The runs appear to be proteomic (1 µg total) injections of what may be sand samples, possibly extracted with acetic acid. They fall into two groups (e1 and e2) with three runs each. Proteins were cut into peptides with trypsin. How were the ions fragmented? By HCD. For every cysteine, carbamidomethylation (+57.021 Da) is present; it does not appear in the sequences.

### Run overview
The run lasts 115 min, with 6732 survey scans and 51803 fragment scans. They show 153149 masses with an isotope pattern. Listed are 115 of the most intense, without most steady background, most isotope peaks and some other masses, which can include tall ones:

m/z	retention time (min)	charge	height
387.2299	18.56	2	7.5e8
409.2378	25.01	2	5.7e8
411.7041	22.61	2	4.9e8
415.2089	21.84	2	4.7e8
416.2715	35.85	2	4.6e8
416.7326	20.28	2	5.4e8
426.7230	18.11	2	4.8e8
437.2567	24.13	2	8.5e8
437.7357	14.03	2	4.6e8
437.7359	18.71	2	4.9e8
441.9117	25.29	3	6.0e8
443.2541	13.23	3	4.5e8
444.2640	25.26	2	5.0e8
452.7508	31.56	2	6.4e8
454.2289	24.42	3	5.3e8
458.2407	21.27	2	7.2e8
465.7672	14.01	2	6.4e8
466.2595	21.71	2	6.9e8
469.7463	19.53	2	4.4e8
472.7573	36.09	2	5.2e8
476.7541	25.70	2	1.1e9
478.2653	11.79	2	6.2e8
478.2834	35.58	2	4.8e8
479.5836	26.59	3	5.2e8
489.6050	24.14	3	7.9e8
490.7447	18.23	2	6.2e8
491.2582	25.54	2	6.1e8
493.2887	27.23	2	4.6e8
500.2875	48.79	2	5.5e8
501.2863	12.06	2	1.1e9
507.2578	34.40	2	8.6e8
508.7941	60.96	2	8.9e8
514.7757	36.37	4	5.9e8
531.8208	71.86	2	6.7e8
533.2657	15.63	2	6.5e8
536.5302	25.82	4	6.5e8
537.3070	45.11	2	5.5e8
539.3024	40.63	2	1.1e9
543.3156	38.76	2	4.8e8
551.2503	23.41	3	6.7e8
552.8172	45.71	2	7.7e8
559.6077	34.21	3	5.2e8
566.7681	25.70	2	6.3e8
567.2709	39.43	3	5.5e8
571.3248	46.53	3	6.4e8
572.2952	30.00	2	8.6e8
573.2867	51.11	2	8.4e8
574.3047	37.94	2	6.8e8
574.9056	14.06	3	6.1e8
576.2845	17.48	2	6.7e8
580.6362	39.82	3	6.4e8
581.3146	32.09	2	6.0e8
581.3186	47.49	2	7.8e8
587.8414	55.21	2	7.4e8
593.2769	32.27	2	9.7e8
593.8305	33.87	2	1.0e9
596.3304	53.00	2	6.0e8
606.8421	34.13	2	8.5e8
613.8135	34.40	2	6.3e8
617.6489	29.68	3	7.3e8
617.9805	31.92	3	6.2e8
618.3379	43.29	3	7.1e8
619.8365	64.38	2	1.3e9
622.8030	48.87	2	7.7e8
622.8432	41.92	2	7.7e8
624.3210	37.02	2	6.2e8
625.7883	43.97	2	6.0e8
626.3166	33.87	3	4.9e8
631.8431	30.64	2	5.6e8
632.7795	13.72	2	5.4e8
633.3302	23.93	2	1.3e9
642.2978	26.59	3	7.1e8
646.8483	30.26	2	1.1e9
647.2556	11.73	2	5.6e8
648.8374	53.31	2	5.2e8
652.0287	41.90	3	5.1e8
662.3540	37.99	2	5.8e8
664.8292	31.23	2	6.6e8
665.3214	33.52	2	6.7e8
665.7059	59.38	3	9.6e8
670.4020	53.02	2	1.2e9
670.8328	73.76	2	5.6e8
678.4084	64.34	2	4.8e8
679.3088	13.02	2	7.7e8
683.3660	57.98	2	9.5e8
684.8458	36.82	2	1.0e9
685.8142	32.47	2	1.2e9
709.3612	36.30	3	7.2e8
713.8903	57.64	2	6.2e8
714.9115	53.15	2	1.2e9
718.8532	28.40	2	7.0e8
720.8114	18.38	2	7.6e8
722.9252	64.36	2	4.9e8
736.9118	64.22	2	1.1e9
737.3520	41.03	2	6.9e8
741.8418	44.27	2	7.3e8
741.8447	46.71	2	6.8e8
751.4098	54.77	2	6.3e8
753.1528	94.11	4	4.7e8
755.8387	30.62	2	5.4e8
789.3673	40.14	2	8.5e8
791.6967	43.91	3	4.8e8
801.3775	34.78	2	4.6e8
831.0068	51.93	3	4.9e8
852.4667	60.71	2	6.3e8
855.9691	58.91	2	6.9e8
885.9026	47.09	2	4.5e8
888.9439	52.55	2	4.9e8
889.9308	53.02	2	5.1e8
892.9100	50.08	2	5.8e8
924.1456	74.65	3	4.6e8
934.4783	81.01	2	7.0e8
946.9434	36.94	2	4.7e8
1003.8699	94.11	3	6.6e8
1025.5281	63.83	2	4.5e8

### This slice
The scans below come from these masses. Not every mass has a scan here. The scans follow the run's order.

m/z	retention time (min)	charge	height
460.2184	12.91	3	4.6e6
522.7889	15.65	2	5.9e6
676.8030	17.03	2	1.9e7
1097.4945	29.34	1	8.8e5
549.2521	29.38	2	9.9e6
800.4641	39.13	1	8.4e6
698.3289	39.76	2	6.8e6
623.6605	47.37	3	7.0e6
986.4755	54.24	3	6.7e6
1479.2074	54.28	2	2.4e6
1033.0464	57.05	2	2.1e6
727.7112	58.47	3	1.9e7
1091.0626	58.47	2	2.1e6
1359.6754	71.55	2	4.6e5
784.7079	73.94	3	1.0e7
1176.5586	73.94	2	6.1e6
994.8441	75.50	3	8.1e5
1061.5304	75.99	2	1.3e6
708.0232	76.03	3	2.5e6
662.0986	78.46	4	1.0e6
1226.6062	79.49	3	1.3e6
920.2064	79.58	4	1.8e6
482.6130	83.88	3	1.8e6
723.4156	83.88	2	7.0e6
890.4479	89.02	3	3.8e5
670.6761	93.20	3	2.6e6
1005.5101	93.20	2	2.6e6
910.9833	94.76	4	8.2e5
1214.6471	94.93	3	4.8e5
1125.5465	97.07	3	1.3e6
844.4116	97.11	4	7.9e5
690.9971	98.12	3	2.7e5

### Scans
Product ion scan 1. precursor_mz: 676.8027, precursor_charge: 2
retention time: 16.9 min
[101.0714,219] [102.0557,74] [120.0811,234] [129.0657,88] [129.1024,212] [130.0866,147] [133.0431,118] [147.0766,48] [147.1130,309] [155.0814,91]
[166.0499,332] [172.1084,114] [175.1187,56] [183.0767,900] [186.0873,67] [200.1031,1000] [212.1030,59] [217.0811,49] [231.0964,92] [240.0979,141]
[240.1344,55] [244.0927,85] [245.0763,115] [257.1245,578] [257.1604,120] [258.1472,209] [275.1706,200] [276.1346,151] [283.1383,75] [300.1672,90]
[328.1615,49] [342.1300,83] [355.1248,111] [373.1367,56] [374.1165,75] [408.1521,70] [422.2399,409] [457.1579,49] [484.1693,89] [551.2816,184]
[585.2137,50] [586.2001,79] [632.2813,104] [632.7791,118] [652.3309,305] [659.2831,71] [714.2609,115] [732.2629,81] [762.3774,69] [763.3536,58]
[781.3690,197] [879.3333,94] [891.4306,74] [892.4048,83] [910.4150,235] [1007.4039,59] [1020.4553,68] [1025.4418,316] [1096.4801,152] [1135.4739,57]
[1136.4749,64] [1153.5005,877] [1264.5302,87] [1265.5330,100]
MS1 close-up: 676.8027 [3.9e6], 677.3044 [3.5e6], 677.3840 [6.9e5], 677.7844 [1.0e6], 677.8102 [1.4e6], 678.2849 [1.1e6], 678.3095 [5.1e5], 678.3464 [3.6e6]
ID: AQGADEETEFQK
Assignment confidence: 99%
Identified fragments:
200.1031 → b2
183.0767 → b2-NH3
1153.5005 → y10
257.1245 → b3
422.2399 → y3
1025.4418 → y8
147.1130 → y1
652.3309 → y5
910.4150 → y7
120.0811 → Imm-F
101.0714 → Imm-Q
129.1024 → y1-H2O
258.1472 → y2-NH3
275.1706 → y2
781.3690 → y6
551.2816 → y4
1096.4801 → y9
276.1346 → internal FQ
130.0866 → y1-NH3
240.0979 → b3-NH3
257.1604 → y2-H2O
632.7791 → y11-H2O++ isotope
245.0763 → internal DE
172.1084 → a2
632.2813 → y11-H2O++
1265.5330 → y11-NH3 isotope
231.0964 → internal ET
300.1672 → a4
129.0657 → internal GA
1264.5302 → y11-NH3
244.0927 → internal GAD
892.4048 → y7-H2O
374.1165 → internal DEE
102.0557 → Imm-E
186.0873 → internal QG
1136.4749 → y10-NH3
373.1367 → internal GADE
217.0811 → internal DE-CO
328.1615 → b4

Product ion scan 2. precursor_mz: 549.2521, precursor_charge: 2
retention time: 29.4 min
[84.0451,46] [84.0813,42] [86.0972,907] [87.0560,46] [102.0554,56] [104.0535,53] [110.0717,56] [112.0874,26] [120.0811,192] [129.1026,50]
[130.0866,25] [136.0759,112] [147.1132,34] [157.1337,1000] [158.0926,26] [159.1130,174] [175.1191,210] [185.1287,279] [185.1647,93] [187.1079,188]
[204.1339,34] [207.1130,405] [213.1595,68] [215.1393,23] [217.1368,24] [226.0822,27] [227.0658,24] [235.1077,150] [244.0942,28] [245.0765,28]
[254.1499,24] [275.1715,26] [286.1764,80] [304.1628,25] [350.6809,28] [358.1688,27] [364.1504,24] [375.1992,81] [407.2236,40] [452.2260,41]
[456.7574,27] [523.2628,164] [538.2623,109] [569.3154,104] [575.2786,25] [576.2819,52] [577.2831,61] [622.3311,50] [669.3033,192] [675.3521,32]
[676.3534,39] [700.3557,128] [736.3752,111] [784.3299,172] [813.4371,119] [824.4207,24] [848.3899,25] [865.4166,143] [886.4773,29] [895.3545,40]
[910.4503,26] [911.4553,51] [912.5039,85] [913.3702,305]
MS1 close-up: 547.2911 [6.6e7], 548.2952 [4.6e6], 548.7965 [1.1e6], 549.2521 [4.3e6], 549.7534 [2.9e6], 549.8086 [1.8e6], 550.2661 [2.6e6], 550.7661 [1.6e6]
ID: AIEDMYAER
Assignment confidence: 99%
Identified fragments:
157.1337 → a2
86.0972 → Imm-L/I
207.1130 → internal YA-CO
913.3702 → y7
185.1287 → b2
175.1191 → y1
669.3033 → y5
784.3299 → y6
235.1077 → internal YA
136.0759 → Imm-Y
538.2623 → y4
375.1992 → y3
286.1764 → a3
102.0554 → Imm-E
104.0535 → Imm-M
84.0451 → Imm-E-H2O
895.3545 → y7-H2O
245.0765 → internal ED
358.1688 → y3-NH3
158.0926 → y1-NH3
112.0874 → Imm-R-NH3
304.1628 → y2
227.0658 → internal ED-H2O
364.1504 → internal YAE

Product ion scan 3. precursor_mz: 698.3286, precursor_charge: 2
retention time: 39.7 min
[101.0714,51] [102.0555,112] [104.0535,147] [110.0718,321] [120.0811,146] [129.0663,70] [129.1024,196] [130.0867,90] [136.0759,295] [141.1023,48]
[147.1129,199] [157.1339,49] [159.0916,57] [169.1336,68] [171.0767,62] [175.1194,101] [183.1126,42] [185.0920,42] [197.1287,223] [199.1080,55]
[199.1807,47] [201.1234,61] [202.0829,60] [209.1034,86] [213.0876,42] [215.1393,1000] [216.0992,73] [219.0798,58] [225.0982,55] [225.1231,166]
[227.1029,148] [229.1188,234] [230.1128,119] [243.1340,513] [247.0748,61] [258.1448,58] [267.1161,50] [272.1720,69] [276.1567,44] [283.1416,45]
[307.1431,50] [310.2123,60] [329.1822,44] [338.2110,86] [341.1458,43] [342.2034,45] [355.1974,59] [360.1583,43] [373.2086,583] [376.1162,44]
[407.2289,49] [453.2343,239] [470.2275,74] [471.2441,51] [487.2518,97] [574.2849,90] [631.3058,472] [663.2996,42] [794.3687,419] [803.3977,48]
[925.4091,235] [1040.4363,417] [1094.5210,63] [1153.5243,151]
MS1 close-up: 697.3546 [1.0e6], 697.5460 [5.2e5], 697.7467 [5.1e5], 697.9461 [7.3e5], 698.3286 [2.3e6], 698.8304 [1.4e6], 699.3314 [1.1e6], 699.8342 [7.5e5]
ID: ELIDMYGSNPEK
Assignment confidence: 99%
Identified fragments:
215.1393 → a2
373.2086 → y3
243.1340 → b2
631.3058 → y6
794.3687 → y7
1040.4363 → y9
136.0759 → Imm-Y
453.2343 → b4-H2O
925.4091 → y8
229.1188 → internal ID
147.1129 → y1
129.1024 → y1-H2O
225.1231 → b2-H2O
1153.5243 → y10
227.1029 → internal PE
104.0535 → Imm-M
102.0555 → a1
487.2518 → y4
574.2849 → y5
130.0867 → y1-NH3
338.2110 → b3-H2O
470.2275 → y4-NH3
201.1234 → internal ID-CO
247.0748 → internal DM
202.0829 → internal SN
355.1974 → y3-H2O
219.0798 → internal DM-CO
258.1448 → y2-H2O
199.1080 → internal PE-CO
471.2441 → b4
342.2034 → internal LID
276.1567 → y2
360.1583 → internal IDM
341.1458 → internal NPE

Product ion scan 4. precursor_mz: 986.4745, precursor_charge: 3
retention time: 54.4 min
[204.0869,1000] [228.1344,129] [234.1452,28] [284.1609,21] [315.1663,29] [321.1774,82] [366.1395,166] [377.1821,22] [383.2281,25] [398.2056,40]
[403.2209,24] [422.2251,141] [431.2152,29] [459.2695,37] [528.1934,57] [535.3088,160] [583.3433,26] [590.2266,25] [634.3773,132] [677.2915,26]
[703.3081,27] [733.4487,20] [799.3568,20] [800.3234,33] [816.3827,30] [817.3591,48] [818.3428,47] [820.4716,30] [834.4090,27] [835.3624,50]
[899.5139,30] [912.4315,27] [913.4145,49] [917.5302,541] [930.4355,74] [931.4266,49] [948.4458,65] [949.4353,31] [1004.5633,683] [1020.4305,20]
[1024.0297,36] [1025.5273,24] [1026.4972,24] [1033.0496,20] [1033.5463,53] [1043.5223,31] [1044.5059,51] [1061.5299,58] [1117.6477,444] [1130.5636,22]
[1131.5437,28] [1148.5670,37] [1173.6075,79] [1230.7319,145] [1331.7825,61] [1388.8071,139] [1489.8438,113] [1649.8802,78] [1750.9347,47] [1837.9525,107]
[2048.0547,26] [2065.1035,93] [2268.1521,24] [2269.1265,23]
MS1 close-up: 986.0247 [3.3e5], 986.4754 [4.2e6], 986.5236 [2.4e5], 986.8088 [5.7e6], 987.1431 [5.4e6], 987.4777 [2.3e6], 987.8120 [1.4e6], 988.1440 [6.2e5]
ID: N(HexNAc2Hex3)ISTCTGTLLSPSVVLTSSK
Assignment confidence: 90%
Identified fragments:
204.0869 → ox HexNAc
1004.5633 → y10
917.5302 → y9
1117.6477 → y11
366.1395 → ox HexHexNAc
535.3088 → y5
1230.7319 → y12
422.2251 → y4
1388.8071 → y14
634.3773 → y6
228.1344 → b2
1489.8438 → y15
1837.9525 → y18
2065.1035 → Y0
321.1774 → y3
1649.8802 → y16
930.4355 → b9-H2O
948.4458 → b9
1331.7825 → y13
1061.5299 → b10
528.1934 → ox Hex2HexNAc
1044.5059 → b10-NH3
835.3624 → b8
931.4266 → b9-NH3
817.3591 → b8-H2O
1750.9347 → y17
818.3428 → b8-NH3
398.2056 → b4-H2O
459.2695 → y9++
1148.5670 → b11
1043.5223 → b10-H2O
820.4716 → y8
899.5139 → y9-H2O
315.1663 → b3
1131.5437 → b11-NH3
234.1452 → y2
677.2915 → b6
383.2281 → internal PSVV
2268.1521 → Y1
284.1609 → internal PSV
733.4487 → y7
1033.0496 → Y0++

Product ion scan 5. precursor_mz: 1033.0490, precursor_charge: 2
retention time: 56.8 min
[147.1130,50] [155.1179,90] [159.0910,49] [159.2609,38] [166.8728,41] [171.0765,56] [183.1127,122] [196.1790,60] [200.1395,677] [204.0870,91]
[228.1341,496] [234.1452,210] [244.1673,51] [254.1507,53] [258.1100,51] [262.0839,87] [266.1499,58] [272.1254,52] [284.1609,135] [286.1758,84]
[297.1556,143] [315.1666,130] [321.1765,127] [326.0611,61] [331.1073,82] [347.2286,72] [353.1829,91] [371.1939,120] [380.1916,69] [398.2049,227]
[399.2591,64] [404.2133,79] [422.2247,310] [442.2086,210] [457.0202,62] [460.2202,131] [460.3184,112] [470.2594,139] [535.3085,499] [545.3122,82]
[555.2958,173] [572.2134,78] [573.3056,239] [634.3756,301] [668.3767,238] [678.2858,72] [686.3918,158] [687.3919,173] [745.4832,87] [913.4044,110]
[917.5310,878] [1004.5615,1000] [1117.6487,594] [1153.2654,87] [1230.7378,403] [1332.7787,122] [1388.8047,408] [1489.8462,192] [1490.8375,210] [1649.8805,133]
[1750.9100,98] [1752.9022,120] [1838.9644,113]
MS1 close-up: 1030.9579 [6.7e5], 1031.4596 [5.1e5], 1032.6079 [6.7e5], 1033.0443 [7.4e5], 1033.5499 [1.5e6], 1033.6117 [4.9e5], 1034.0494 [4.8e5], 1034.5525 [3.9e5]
ID: NISTCTGTLLSPSVVLTSSK
Assignment confidence: 99%
Identified fragments:
1004.5615 → y10
917.5310 → y9
200.1395 → a2
1117.6487 → y11
535.3085 → y5
228.1341 → b2
1388.8047 → y14
1230.7378 → y12
422.2247 → y4
634.3756 → y6
398.2049 → b4-H2O
234.1452 → y2
1490.8375 → y15 isotope
1489.8462 → y15
686.3918 → y14-NH3++
297.1556 → b3-H2O
284.1609 → internal PSV
1649.8805 → y16
315.1666 → b3
321.1765 → y3
371.1939 → internal SPSV
262.0839 → internal TC
286.1758 → internal SVV
404.2133 → y4-H2O
399.2591 → internal SVVL
266.1499 → internal PSV-H2O
272.1254 → internal SPS
147.1130 → y1

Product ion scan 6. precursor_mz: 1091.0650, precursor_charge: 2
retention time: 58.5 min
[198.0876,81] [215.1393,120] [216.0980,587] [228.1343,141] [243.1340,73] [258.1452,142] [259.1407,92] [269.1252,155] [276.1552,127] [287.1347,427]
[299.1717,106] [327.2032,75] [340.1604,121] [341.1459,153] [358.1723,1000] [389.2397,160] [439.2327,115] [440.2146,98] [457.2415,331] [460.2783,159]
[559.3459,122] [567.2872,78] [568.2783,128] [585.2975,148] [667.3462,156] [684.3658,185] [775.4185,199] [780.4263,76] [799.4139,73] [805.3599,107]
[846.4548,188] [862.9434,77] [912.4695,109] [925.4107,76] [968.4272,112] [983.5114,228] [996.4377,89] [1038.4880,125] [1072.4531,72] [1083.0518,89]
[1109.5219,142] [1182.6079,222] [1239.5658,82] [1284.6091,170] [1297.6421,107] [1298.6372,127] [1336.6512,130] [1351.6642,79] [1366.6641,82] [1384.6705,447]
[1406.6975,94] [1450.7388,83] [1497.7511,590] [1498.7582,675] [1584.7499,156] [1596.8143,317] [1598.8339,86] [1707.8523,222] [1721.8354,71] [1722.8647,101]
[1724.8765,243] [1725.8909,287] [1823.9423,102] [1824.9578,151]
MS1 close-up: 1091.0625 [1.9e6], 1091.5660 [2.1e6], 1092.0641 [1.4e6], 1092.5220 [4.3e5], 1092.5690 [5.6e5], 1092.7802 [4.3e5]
ID: NTAAVQVLSDAQHASEVALEK
Assignment confidence: 99%
Identified fragments:
358.1723 → b4
1498.7582 → y14 isotope
1497.7511 → y14
216.0980 → b2
1384.6705 → y13
287.1347 → b3
457.2415 → b5
1596.8143 → y15
1725.8909 → y16 isotope
1724.8765 → y16
983.5114 → y9
1182.6079 → y11
1707.8523 → y16-NH3
775.4185 → y7
846.4548 → y8
684.3658 → b7
389.2397 → y3
460.2783 → y4
667.3462 → b7-NH3
269.1252 → b3-H2O
341.1459 → b4-NH3
1824.9578 → y17 isotope
585.2975 → b6
258.1452 → y2-H2O
228.1343 → internal VQ
568.2783 → b6-NH3
1298.6372 → y12 isotope
276.1552 → y2
559.3459 → y5
340.1604 → b4-H2O
215.1393 → internal LE-CO
439.2327 → b5-H2O
912.4695 → y17++
1297.6421 → y12
299.1717 → internal AVQ
1823.9423 → y17
440.2146 → b5-NH3
1406.6975 → b14
259.1407 → a3
1366.6641 → y13-H2O
198.0876 → b2-H2O
567.2872 → b6-H2O
862.9434 → y16++
780.4263 → b8-NH3
327.2032 → internal VQV
243.1340 → internal LE
1721.8354 → b17

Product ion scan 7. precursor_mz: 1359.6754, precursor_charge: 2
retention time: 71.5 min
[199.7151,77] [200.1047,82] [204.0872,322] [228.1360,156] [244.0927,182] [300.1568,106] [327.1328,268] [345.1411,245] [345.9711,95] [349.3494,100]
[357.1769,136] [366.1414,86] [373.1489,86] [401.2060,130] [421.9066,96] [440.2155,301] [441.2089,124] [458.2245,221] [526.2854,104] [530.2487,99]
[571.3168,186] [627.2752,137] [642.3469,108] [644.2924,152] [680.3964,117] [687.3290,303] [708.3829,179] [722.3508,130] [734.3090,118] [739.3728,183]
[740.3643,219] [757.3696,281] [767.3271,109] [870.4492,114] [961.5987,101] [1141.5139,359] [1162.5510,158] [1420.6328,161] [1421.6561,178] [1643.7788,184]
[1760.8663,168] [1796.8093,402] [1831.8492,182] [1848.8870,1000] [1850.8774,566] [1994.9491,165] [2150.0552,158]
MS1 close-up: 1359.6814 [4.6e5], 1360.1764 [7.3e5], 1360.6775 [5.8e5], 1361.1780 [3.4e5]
ID: INETLADIPAFIAAHPDNQPDTGLNA
Assignment confidence: 90%
Identified fragments:
1848.8870 → y18
1141.5139 → y11
687.3290 → y7
440.2155 → b4-H2O
757.3696 → b7
327.1328 → internal PDN
345.1411 → internal NET
458.2245 → b4
571.3168 → b5
739.3728 → b7-H2O
244.0927 → internal NE
1831.8492 → y18-NH3
1420.6328 → y14
228.1360 → b2
357.1769 → b3
401.2060 → internal TLAD
870.4492 → b8
642.3469 → b6
300.1568 → y3-NH3

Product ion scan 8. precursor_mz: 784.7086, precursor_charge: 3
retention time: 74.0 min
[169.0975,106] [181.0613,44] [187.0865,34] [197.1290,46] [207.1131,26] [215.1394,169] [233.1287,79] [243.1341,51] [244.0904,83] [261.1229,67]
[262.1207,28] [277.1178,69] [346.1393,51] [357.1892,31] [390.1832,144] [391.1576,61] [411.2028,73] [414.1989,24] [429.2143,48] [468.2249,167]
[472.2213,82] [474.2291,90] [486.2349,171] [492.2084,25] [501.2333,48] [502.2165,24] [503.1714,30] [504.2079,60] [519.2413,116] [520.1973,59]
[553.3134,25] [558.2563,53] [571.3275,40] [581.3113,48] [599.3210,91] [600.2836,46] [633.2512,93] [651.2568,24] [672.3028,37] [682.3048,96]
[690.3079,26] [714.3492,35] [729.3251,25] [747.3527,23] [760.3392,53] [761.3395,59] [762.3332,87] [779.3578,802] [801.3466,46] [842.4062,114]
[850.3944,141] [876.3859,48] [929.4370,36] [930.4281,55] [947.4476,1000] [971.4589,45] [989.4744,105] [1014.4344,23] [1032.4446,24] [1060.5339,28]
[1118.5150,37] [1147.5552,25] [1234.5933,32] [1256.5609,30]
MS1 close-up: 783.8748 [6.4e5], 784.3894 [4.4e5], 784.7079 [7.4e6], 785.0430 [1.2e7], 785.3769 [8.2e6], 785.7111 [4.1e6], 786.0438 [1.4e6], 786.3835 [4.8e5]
ID: EIWGIDQFESSLPAPYENEK
Assignment confidence: 99%
Identified fragments:
947.4476 → y8
779.3578 → y6
486.2349 → b4
215.1394 → a2
468.2249 → b4-H2O
390.1832 → y6++
850.3944 → y7
519.2413 → y4
842.4062 → b7
169.0975 → internal PA
989.4744 → b8
682.3048 → y5
633.2512 → internal PYENE
599.3210 → b5
474.2291 → y8++
762.3332 → y6-NH3
472.2213 → internal WGID
233.1287 → internal PY-CO
411.2028 → b3-H2O
277.1178 → internal FE
261.1229 → internal PY
504.2079 → internal PYEN
930.4281 → y8-NH3
558.2563 → internal PAPYE
243.1341 → b2
501.2333 → y4-H2O
581.3113 → b5-H2O
429.2143 → b3
971.4589 → b8-H2O
571.3275 → a5
1118.5150 → b9
672.3028 → internal PAPYEN
929.4370 → y8-H2O
714.3492 → b6
1234.5933 → y11
1060.5339 → y9
492.2084 → internal QFES
1147.5552 → y10
414.1989 → internal GIDQ
502.2165 → y4-NH3

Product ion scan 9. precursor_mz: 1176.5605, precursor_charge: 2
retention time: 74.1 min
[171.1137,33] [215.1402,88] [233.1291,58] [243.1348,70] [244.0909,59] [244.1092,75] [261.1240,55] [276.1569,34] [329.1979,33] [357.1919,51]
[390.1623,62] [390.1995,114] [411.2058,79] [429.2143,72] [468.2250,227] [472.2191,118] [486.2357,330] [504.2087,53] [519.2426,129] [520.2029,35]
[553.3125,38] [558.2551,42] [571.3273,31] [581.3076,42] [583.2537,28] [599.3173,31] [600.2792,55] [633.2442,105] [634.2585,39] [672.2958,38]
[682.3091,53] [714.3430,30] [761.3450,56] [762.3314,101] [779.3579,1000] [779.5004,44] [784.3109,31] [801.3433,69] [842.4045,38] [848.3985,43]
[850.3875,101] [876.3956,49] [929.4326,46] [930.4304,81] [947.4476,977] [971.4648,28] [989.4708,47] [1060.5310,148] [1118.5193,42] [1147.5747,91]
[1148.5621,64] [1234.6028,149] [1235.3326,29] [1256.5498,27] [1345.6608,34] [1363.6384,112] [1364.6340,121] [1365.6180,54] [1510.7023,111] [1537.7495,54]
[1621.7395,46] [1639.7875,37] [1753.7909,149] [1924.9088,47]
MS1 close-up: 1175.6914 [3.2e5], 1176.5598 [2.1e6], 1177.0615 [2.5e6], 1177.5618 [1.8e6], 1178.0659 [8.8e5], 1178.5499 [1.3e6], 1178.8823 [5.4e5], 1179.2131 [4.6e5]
Same neutral mass as scan 8, in a different charge state and at about the same time. Shared peaks include that scan's y4, y5, y6, y7, y8, y9, y10 and y11.
ID: EIWGIDQFESSLPAPYENEK
Assignment confidence: 99%
Identified fragments:
779.3579 → y6
947.4476 → y8
486.2357 → b4
468.2250 → b4-H2O
1234.6028 → y11
1753.7909 → y15
1060.5310 → y9
519.2426 → y4
1364.6340 → y12 isotope
472.2191 → internal WGID
390.1995 → y3
1363.6384 → y12
1510.7023 → y13
850.3875 → y7
762.3314 → y6-NH3
1147.5747 → y10
215.1402 → a2
930.4304 → y8-NH3
411.2058 → b3-H2O
244.1092 → internal WG
429.2143 → b3
243.1348 → b2
244.0909 → internal DQ
233.1291 → internal PY-CO
761.3450 → y6-H2O
261.1240 → internal PY
682.3091 → y5
504.2087 → internal PYEN
357.1919 → internal IWG
989.4708 → b8
1621.7395 → y14-NH3
929.4326 → y8-H2O
558.2551 → internal PAPYE
581.3076 → b5-H2O
1118.5193 → b9
672.2958 → internal PAPYEN
842.4045 → b7
520.2029 → internal DQFE
276.1569 → y2
171.1137 → internal GI
599.3173 → b5
571.3273 → a5
714.3430 → b6
971.4648 → b8-H2O

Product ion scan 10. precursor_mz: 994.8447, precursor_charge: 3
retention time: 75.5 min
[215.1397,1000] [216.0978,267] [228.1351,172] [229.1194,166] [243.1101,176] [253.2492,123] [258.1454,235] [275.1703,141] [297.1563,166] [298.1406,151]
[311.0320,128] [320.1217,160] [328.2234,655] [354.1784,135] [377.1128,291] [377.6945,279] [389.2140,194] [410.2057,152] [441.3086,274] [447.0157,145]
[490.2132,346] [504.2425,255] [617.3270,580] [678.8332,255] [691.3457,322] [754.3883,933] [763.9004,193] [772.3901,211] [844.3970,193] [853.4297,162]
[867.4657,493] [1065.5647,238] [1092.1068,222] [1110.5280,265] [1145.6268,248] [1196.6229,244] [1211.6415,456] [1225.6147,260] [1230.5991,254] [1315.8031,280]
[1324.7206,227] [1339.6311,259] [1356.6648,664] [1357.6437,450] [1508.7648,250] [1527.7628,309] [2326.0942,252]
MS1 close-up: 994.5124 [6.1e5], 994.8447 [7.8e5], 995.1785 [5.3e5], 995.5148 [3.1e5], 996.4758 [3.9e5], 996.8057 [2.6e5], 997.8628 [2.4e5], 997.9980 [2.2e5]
ID: TLLIVSHDQGFLDSVCTDIIHLDNQK as its M+1 isotope
Assignment confidence: 99%
Identified fragments:
215.1397 → b2
754.3883 → y6
1356.6648 → y11
328.2234 → b3
617.3270 → y5
867.4657 → y7
1211.6415 → b11
377.1128 → internal CTD
377.6945 → y6++
441.3086 → b4
1339.6311 → y11-NH3
504.2425 → y4
678.8332 → y11++
1508.7648 → b14-H2O
1196.6229 → y10
258.1454 → y2-NH3
1324.7206 → b12
389.2140 → y3
763.9004 → b14++
243.1101 → internal NQ
229.1194 → internal LD
275.1703 → y2

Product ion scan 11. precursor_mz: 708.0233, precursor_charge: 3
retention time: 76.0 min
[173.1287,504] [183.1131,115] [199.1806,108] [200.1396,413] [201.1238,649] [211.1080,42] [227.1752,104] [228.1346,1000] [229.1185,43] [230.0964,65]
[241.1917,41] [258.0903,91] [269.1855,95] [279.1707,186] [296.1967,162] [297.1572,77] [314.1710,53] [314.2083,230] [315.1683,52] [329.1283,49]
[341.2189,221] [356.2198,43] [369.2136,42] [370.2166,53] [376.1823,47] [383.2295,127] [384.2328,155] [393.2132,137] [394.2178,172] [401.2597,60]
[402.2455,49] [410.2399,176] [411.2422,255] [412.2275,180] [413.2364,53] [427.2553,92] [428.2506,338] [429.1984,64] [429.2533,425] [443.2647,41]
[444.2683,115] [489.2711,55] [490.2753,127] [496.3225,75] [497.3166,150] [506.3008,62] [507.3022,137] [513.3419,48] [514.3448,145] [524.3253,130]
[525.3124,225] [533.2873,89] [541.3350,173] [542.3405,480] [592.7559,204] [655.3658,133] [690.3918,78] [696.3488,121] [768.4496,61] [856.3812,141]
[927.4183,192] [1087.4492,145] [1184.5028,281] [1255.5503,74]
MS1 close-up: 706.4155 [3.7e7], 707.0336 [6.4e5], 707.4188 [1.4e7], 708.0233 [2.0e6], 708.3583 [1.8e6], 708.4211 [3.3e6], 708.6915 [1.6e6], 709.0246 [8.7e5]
ID: LLEAIDIVAPCACYMLNR
Assignment confidence: 99%
Identified fragments:
1184.5028 → y9
592.7559 → y9++
927.4183 → y7
384.2328 → y3-H2O
1087.4492 → y8
856.3812 → y6
655.3658 → b6
696.3488 → y5
199.1806 → a2
227.1752 → b2
427.2553 → b4
533.2873 → y4
1255.5503 → y10
768.4496 → b7
402.2455 → y3
356.2198 → b3

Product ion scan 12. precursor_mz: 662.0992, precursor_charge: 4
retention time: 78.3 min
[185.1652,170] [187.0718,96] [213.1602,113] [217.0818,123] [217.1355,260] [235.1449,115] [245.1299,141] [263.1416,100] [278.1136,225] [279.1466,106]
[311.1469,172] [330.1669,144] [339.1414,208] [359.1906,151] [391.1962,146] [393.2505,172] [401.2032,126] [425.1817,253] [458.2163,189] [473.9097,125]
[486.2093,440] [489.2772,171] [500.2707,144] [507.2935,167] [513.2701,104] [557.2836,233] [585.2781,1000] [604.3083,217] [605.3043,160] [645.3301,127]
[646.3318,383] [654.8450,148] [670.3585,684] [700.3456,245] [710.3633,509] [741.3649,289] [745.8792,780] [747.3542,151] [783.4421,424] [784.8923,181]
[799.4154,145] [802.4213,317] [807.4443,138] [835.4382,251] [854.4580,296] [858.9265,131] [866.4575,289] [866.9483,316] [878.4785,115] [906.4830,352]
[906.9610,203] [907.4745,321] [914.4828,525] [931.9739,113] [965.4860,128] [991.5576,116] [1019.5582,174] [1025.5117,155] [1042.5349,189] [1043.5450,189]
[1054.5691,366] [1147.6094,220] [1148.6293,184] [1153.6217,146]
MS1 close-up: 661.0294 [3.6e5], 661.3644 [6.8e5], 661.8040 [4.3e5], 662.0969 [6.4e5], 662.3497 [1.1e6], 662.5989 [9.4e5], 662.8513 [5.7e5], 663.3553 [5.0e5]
ID: GSGHFVPLDRPQQALQMIYNFVK
Assignment confidence: 99%
Identified fragments:
585.2781 → b6
745.8792 → b14++
670.3585 → y5
914.4828 → y7
710.3633 → b13++
486.2093 → b5
783.4421 → y6
646.3318 → b12++
802.4213 → b15++
866.4575 → b16++
217.1355 → internal MI-CO
425.1817 → internal YNF
557.2836 → a6
278.1136 → internal YN
339.1414 → b4
458.2163 → a5
1042.5349 → y8
1043.5450 → y8 isotope
393.2505 → y3
311.1469 → a4
507.2935 → y4
1025.5117 → y8-NH3
391.1962 → internal IYN
245.1299 → internal MI
473.9097 → b13+++
931.9739 → b17++

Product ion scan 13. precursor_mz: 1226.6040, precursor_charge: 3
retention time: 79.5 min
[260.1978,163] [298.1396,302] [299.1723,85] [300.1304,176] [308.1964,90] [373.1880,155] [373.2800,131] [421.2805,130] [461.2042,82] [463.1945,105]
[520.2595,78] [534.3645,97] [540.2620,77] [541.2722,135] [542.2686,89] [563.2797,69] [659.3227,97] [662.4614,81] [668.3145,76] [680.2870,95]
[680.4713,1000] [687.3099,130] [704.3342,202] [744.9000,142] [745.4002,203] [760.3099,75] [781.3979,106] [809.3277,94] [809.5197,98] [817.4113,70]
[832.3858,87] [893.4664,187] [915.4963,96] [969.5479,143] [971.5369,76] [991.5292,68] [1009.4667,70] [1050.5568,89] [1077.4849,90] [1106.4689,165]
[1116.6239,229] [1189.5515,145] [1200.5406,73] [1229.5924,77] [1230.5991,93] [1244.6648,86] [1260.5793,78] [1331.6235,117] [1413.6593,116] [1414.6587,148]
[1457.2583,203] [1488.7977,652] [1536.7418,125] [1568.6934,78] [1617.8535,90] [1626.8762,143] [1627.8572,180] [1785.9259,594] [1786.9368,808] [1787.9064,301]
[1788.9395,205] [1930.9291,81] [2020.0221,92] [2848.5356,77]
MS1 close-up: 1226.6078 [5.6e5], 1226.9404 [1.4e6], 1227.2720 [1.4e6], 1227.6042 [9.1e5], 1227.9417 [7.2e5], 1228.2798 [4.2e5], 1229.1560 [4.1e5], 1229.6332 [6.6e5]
ID: GLQQNYQDEIAAVGNQYPAEPFQFCEPPLILK
Assignment confidence: 99%
Identified fragments:
680.4713 → y6
1786.9368 → y15 isotope
1488.7977 → y12
1785.9259 → y15
298.1396 → internal PAE
1116.6239 → y9
745.4002 → y12++ isotope
704.3342 → b6
893.4664 → y15++
300.1304 → internal GNQ
260.1978 → y2
373.1880 → internal PFQ
1414.6587 → b13-NH3 isotope
1189.5515 → b10
969.5479 → y8
744.9000 → y12++
541.2722 → b5
373.2800 → y3
421.2805 → internal PPLI
687.3099 → b6-NH3
1331.6235 → b12
1413.6593 → b13-NH3
463.1945 → internal GNQY
809.5197 → y7
534.3645 → internal PPLIL
680.2870 → internal PFQFC
809.3277 → internal PFQFCE
308.1964 → internal PPL
1617.8535 → y13
832.3858 → b7
1244.6648 → y10
299.1723 → b3
461.2042 → internal YPAE
520.2595 → internal PFQF
1260.5793 → b11

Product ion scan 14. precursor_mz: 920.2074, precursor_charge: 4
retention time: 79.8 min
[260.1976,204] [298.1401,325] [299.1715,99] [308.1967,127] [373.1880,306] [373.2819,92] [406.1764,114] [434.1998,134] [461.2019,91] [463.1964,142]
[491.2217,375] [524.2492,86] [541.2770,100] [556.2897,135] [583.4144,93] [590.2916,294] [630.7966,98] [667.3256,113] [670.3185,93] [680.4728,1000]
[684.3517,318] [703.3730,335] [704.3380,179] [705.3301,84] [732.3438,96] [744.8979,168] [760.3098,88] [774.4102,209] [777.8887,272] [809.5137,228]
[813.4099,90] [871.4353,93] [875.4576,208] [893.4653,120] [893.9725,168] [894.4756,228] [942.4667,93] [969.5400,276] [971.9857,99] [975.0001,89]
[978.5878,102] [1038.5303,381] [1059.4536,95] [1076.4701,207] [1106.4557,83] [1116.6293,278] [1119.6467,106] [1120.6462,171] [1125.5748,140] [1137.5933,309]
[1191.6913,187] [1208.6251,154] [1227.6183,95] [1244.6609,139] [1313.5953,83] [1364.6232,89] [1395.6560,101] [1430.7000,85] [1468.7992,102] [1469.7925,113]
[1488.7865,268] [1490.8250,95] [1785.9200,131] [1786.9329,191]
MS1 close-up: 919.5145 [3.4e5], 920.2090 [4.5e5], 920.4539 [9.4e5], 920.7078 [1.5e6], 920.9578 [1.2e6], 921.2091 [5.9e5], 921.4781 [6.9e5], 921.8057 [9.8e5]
The same neutral mass as scan 13, at another charge and at about the same time. The peaks in common include that scan's y7, y8, y9, y10, y12, y12++, y15 and y15++.
ID: GLQQNYQDEIAAVGNQYPAEPFQFCEPPLILK
Assignment confidence: 99%
Identified fragments:
680.4728 → y6
298.1401 → internal PAE
373.1880 → internal PFQ
1116.6293 → y9
969.5400 → y8
1488.7865 → y12
809.5137 → y7
894.4756 → y15++ 2nd isotope
1076.4701 → b9
260.1976 → y2
1786.9329 → y15 isotope
704.3380 → b6
744.8979 → y12++
893.9725 → y15++ isotope
463.1964 → internal GNQY
1244.6609 → y10
1785.9200 → y15
308.1967 → internal PPL
893.4653 → y15++
541.2770 → b5
299.1715 → b3
1059.4536 → b9-NH3
583.4144 → y5
670.3185 → internal PAEPFQ
373.2819 → y3
461.2019 → internal YPAE
975.0001 → y16++
524.2492 → b5-NH3
1430.7000 → b13
1313.5953 → b12-H2O

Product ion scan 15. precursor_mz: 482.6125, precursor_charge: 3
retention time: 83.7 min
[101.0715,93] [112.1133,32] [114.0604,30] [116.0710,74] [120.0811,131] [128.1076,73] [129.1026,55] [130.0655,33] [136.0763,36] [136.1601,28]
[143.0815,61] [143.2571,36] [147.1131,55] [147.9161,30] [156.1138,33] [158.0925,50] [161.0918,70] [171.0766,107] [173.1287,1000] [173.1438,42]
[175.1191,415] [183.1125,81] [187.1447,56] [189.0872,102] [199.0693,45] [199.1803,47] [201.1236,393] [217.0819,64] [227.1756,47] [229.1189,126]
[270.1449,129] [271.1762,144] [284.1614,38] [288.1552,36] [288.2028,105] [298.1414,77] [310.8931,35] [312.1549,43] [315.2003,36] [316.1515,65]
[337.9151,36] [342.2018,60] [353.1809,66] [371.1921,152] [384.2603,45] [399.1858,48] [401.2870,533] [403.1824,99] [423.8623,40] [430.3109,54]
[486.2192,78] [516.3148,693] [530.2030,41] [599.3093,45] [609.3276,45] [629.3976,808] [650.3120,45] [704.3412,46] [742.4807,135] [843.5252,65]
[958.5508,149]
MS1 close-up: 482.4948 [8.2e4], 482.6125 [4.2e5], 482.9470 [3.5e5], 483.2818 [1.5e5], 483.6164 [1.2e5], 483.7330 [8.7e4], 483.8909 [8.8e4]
ID: TVSTVDTLLDLLR
Assignment confidence: 99%
Identified fragments:
173.1287 → a2
629.3976 → y5
516.3148 → y4
401.2870 → y3
175.1191 → y1
201.1236 → b2
371.1921 → b4-H2O
958.5508 → y8
271.1762 → y2-NH3
742.4807 → y6
270.1449 → b3-H2O
229.1189 → internal LD
171.0766 → internal ST-H2O
288.2028 → y2
189.0872 → internal ST
403.1824 → internal STVD
183.1125 → b2-H2O
298.1414 → internal TVD-H2O
161.0918 → internal ST-CO
316.1515 → internal TVD
843.5252 → y7
217.0819 → internal DT
342.2018 → internal LLD
158.0925 → y1-NH3
199.1803 → internal LL-CO
227.1756 → internal LL
704.3412 → b7
199.0693 → internal DT-H2O
384.2603 → y3-NH3
315.2003 → y5++
288.1552 → b3

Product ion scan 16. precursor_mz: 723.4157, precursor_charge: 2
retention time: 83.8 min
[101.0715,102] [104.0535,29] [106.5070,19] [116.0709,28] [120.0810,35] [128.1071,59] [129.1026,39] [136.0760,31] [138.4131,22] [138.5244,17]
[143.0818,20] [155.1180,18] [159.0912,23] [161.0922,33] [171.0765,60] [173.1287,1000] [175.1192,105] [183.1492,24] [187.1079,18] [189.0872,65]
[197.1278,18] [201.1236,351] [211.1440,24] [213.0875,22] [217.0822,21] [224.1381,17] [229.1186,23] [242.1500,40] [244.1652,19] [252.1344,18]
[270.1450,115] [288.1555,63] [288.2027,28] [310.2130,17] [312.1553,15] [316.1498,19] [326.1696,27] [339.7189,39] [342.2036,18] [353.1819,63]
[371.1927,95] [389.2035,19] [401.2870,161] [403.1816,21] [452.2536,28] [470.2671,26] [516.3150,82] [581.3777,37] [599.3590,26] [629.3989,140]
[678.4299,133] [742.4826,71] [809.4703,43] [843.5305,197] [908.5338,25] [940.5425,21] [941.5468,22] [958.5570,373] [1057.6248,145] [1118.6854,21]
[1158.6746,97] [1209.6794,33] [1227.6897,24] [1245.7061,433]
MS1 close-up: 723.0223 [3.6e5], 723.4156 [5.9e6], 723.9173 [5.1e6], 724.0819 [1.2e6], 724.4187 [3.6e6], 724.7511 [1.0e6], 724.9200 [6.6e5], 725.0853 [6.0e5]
The same neutral mass as scan 15, at another charge and at about the same time. Shared peaks include scan 15's y1, y2, y3, y4, y5, y6, y7 and y8.
ID: TVSTVDTLLDLLR
Assignment confidence: 99%
Identified fragments:
173.1287 → a2
1245.7061 → y11
958.5570 → y8
201.1236 → b2
843.5305 → y7
401.2870 → y3
1057.6248 → y9
629.3989 → y5
270.1450 → b3-H2O
175.1192 → y1
1158.6746 → y10
371.1927 → b4-H2O
516.3150 → y4
742.4826 → y6
189.0872 → internal ST
288.1555 → b3
171.0765 → internal ST-H2O
161.0922 → internal ST-CO
288.2027 → y2
1227.6897 → y11-H2O
229.1186 → internal LD
941.5468 → y8-H2O isotope
940.5425 → y8-H2O
403.1816 → internal STVD
217.0822 → internal DT
389.2035 → b4
316.1498 → internal TVD
187.1079 → internal VS
342.2036 → internal LLD
Likely also present: AGLVELPDLGSPLVMPPVLPR [z=3] - b3 242.1500, y5 581.3777, y6 678.4299, y7 809.4703, y8 908.5338

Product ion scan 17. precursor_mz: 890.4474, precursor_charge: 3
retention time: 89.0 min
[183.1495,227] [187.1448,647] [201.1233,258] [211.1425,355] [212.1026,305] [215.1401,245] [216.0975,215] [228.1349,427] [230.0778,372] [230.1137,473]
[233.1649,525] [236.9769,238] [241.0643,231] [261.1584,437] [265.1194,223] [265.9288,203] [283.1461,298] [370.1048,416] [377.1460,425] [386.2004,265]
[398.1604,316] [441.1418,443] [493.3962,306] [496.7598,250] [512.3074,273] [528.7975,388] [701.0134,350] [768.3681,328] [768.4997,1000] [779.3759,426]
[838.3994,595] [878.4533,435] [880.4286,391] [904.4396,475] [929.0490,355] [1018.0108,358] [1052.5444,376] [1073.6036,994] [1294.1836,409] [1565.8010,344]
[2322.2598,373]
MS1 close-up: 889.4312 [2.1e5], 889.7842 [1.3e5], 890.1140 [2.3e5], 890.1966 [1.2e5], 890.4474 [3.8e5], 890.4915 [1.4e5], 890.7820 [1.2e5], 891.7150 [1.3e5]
ID: unidentified

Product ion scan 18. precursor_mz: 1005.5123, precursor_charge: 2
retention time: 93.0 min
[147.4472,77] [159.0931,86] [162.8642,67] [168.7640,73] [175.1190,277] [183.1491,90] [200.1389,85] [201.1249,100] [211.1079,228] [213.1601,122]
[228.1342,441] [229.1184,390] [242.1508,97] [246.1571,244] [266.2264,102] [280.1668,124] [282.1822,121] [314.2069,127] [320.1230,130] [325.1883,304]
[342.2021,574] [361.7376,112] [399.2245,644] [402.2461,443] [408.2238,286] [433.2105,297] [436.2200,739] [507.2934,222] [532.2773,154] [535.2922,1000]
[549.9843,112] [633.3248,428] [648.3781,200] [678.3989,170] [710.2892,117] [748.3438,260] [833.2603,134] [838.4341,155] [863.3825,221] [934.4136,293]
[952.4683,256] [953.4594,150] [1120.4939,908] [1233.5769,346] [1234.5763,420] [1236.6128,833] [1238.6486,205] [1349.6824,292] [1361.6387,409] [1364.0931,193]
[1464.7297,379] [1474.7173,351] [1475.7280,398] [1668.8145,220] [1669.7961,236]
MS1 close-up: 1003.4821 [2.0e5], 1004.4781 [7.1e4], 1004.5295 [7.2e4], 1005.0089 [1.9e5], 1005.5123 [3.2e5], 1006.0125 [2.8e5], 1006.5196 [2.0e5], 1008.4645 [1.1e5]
ID: (ac)-SVLGFDIGNLNCYIGVAR
Assignment confidence: 99%
Identified fragments:
1236.6128 → y11
399.2245 → b4
342.2021 → b3
402.2461 → y4
228.1342 → internal GVA
229.1184 → b2
1464.7297 → y13
433.2105 → internal LGFD
175.1190 → y1
952.4683 → y8
246.1571 → y2
211.1079 → b2-H2O
1668.8145 → y15
678.3989 → y6
838.4341 → y7
320.1230 → internal GFD
314.2069 → a3
201.1249 → a2

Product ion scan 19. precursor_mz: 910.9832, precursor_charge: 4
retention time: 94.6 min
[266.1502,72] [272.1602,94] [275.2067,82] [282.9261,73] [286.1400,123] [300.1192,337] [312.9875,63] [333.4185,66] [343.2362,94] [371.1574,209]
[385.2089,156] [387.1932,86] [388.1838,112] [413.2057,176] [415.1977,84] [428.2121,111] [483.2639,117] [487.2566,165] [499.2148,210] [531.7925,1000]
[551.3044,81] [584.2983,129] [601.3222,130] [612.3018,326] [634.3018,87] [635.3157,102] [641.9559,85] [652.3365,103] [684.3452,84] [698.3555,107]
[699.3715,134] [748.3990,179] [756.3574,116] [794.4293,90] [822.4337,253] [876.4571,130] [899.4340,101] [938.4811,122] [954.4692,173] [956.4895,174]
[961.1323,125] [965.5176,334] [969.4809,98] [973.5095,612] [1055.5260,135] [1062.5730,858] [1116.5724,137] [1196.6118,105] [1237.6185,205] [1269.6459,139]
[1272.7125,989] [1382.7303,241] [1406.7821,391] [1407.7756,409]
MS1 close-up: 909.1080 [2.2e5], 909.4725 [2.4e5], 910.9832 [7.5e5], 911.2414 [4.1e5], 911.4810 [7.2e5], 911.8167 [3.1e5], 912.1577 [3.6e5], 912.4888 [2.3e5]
ID: TLGVETSLWELGQQTLPSGEQLPLPPAVFGVYGR as its M+1 isotope
Assignment confidence: 50%
Identified fragments:
531.7925 → y10++
1272.7125 → y12
1062.5730 → y10
965.5176 → y9
612.3018 → internal PSGEQL
499.2148 → internal PSGEQ
371.1574 → internal PSGE
1116.5724 → b10
601.3222 → b6
286.1400 → internal GVE
483.2639 → y9++
428.2121 → internal ELGQ
698.3555 → y6
272.1602 → b3
551.3044 → y5
266.1502 → internal PPA

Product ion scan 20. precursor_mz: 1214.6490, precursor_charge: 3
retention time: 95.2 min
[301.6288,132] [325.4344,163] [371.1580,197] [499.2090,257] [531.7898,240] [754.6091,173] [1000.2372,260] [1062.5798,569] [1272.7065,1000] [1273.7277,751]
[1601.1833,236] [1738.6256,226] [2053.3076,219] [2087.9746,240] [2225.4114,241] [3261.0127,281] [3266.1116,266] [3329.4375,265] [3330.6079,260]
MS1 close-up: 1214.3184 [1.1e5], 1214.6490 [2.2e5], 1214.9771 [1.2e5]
ID: TLGVETSLWELGQQTLPSGEQLPLPPAVFGVYGR as its M+2 isotope
Assignment confidence: 60%
Identified fragments:
1272.7065 → y12
1062.5798 → y10
531.7898 → y10++
371.1580 → internal PSGE

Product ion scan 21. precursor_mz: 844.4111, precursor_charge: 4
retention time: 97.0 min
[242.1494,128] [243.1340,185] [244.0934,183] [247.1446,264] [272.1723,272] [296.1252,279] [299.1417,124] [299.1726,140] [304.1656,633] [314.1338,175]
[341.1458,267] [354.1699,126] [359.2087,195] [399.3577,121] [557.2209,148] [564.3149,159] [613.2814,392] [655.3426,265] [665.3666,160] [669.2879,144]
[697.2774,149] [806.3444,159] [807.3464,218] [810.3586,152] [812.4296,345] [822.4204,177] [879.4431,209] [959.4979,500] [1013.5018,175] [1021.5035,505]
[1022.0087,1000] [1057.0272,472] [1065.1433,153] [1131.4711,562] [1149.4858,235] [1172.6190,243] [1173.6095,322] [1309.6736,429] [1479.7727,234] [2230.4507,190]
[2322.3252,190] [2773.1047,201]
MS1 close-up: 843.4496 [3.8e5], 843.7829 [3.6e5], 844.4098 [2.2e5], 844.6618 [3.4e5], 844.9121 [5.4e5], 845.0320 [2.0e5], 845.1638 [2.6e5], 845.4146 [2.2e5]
ID: FVGMPNETDGTLAGDLNYGLHNVFFTELFR
Assignment confidence: 90%
Identified fragments:
1022.0087 → y17++ isotope
304.1656 → b3
1131.4711 → b11-H2O
1021.5035 → y17++
959.4979 → y7
1057.0272 → y18++
1309.6736 → y10
812.4296 → y6
341.1458 → internal PNE
655.3426 → y10++
247.1446 → b2
1172.6190 → y9
1149.4858 → b11
1479.7727 → y12
243.1340 → internal EL
244.0934 → internal NE
665.3666 → y5
564.3149 → y4
557.2209 → internal PNETD
242.1494 → internal LAG

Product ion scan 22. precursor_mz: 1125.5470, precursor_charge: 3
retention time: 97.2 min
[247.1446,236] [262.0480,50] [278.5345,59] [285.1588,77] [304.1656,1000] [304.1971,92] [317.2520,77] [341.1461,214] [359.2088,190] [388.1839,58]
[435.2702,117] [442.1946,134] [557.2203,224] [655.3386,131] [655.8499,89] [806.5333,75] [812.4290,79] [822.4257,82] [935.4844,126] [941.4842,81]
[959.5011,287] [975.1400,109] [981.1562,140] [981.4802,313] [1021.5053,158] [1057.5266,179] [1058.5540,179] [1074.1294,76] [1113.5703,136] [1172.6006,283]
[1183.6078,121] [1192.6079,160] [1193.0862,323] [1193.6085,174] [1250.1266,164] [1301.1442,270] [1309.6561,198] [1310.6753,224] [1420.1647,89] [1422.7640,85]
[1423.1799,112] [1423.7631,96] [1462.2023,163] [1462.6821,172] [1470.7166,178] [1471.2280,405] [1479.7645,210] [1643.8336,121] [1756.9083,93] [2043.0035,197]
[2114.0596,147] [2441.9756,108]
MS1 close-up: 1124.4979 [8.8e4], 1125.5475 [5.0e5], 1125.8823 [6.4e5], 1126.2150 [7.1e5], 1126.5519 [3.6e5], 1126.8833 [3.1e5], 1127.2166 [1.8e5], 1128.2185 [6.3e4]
The same neutral mass as scan 21, at another charge and at about the same time. The peaks in common include scan 21's b3, y6, y7, y9, y10, y10++, y12 and y17++.
ID: FVGMPNETDGTLAGDLNYGLHNVFFTELFR
Assignment confidence: 99%
Identified fragments:
304.1656 → b3
1471.2280 → y26++ isotope
959.5011 → y7
1172.6006 → y9
247.1446 → b2
557.2203 → internal PNETD
341.1461 → internal PNE
1479.7645 → y12
1309.6561 → y10
1058.5540 → y8
1470.7166 → y26++
1250.1266 → y22++
1462.2023 → y26-NH3++
1192.6079 → y21++
1021.5053 → y17++
1113.5703 → y19++
442.1946 → internal PNET
655.3386 → y10++
935.4844 → y15++
1183.6078 → y21-H2O++
435.2702 → y3
1423.7631 → y11 isotope
1756.9083 → y14
1422.7640 → y11
941.4842 → y7-H2O
812.4290 → y6

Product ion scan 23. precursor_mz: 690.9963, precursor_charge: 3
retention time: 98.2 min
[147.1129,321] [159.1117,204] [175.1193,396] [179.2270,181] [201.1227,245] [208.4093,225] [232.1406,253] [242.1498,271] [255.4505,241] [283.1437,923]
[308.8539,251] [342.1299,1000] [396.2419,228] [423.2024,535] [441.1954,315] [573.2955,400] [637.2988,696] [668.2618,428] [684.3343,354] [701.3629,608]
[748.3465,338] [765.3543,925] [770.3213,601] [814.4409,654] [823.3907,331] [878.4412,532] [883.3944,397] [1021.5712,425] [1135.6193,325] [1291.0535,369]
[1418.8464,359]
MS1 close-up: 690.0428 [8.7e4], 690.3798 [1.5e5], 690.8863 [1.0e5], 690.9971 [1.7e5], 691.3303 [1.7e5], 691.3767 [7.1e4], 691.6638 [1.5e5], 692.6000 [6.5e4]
ID: unknown

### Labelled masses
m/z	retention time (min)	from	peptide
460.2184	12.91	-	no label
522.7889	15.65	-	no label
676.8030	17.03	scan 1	AQGADEETEFQK
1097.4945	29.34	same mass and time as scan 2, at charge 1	AIEDMYAER
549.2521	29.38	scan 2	AIEDMYAER
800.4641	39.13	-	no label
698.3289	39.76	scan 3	ELIDMYGSNPEK
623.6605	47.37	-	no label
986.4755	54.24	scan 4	N(HexNAc2Hex3)ISTCTGTLLSPSVVLTSSK
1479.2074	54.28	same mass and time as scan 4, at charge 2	N(HexNAc2Hex3)ISTCTGTLLSPSVVLTSSK
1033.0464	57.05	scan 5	NISTCTGTLLSPSVVLTSSK
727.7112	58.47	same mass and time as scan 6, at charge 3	NTAAVQVLSDAQHASEVALEK
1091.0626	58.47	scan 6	NTAAVQVLSDAQHASEVALEK
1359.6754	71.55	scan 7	INETLADIPAFIAAHPDNQPDTGLNA
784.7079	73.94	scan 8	EIWGIDQFESSLPAPYENEK
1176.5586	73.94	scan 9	EIWGIDQFESSLPAPYENEK
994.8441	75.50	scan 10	TLLIVSHDQGFLDSVCTDIIHLDNQK as its M+1 isotope
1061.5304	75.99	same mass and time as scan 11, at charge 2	LLEAIDIVAPCACYMLNR
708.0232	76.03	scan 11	LLEAIDIVAPCACYMLNR
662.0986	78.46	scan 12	GSGHFVPLDRPQQALQMIYNFVK
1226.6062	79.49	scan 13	GLQQNYQDEIAAVGNQYPAEPFQFCEPPLILK
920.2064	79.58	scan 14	GLQQNYQDEIAAVGNQYPAEPFQFCEPPLILK
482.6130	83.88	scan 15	TVSTVDTLLDLLR
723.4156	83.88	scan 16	TVSTVDTLLDLLR
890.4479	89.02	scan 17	no label
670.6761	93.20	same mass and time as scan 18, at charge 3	(ac)-SVLGFDIGNLNCYIGVAR
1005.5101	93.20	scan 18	(ac)-SVLGFDIGNLNCYIGVAR
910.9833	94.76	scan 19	TLGVETSLWELGQQTLPSGEQLPLPPAVFGVYGR as its M+1 isotope (uncertain)
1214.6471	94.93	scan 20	TLGVETSLWELGQQTLPSGEQLPLPPAVFGVYGR as its M+2 isotope (uncertain)
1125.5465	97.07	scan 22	FVGMPNETDGTLAGDLNYGLHNVFFTELFR
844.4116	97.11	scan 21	FVGMPNETDGTLAGDLNYGLHNVFFTELFR
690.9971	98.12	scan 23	no label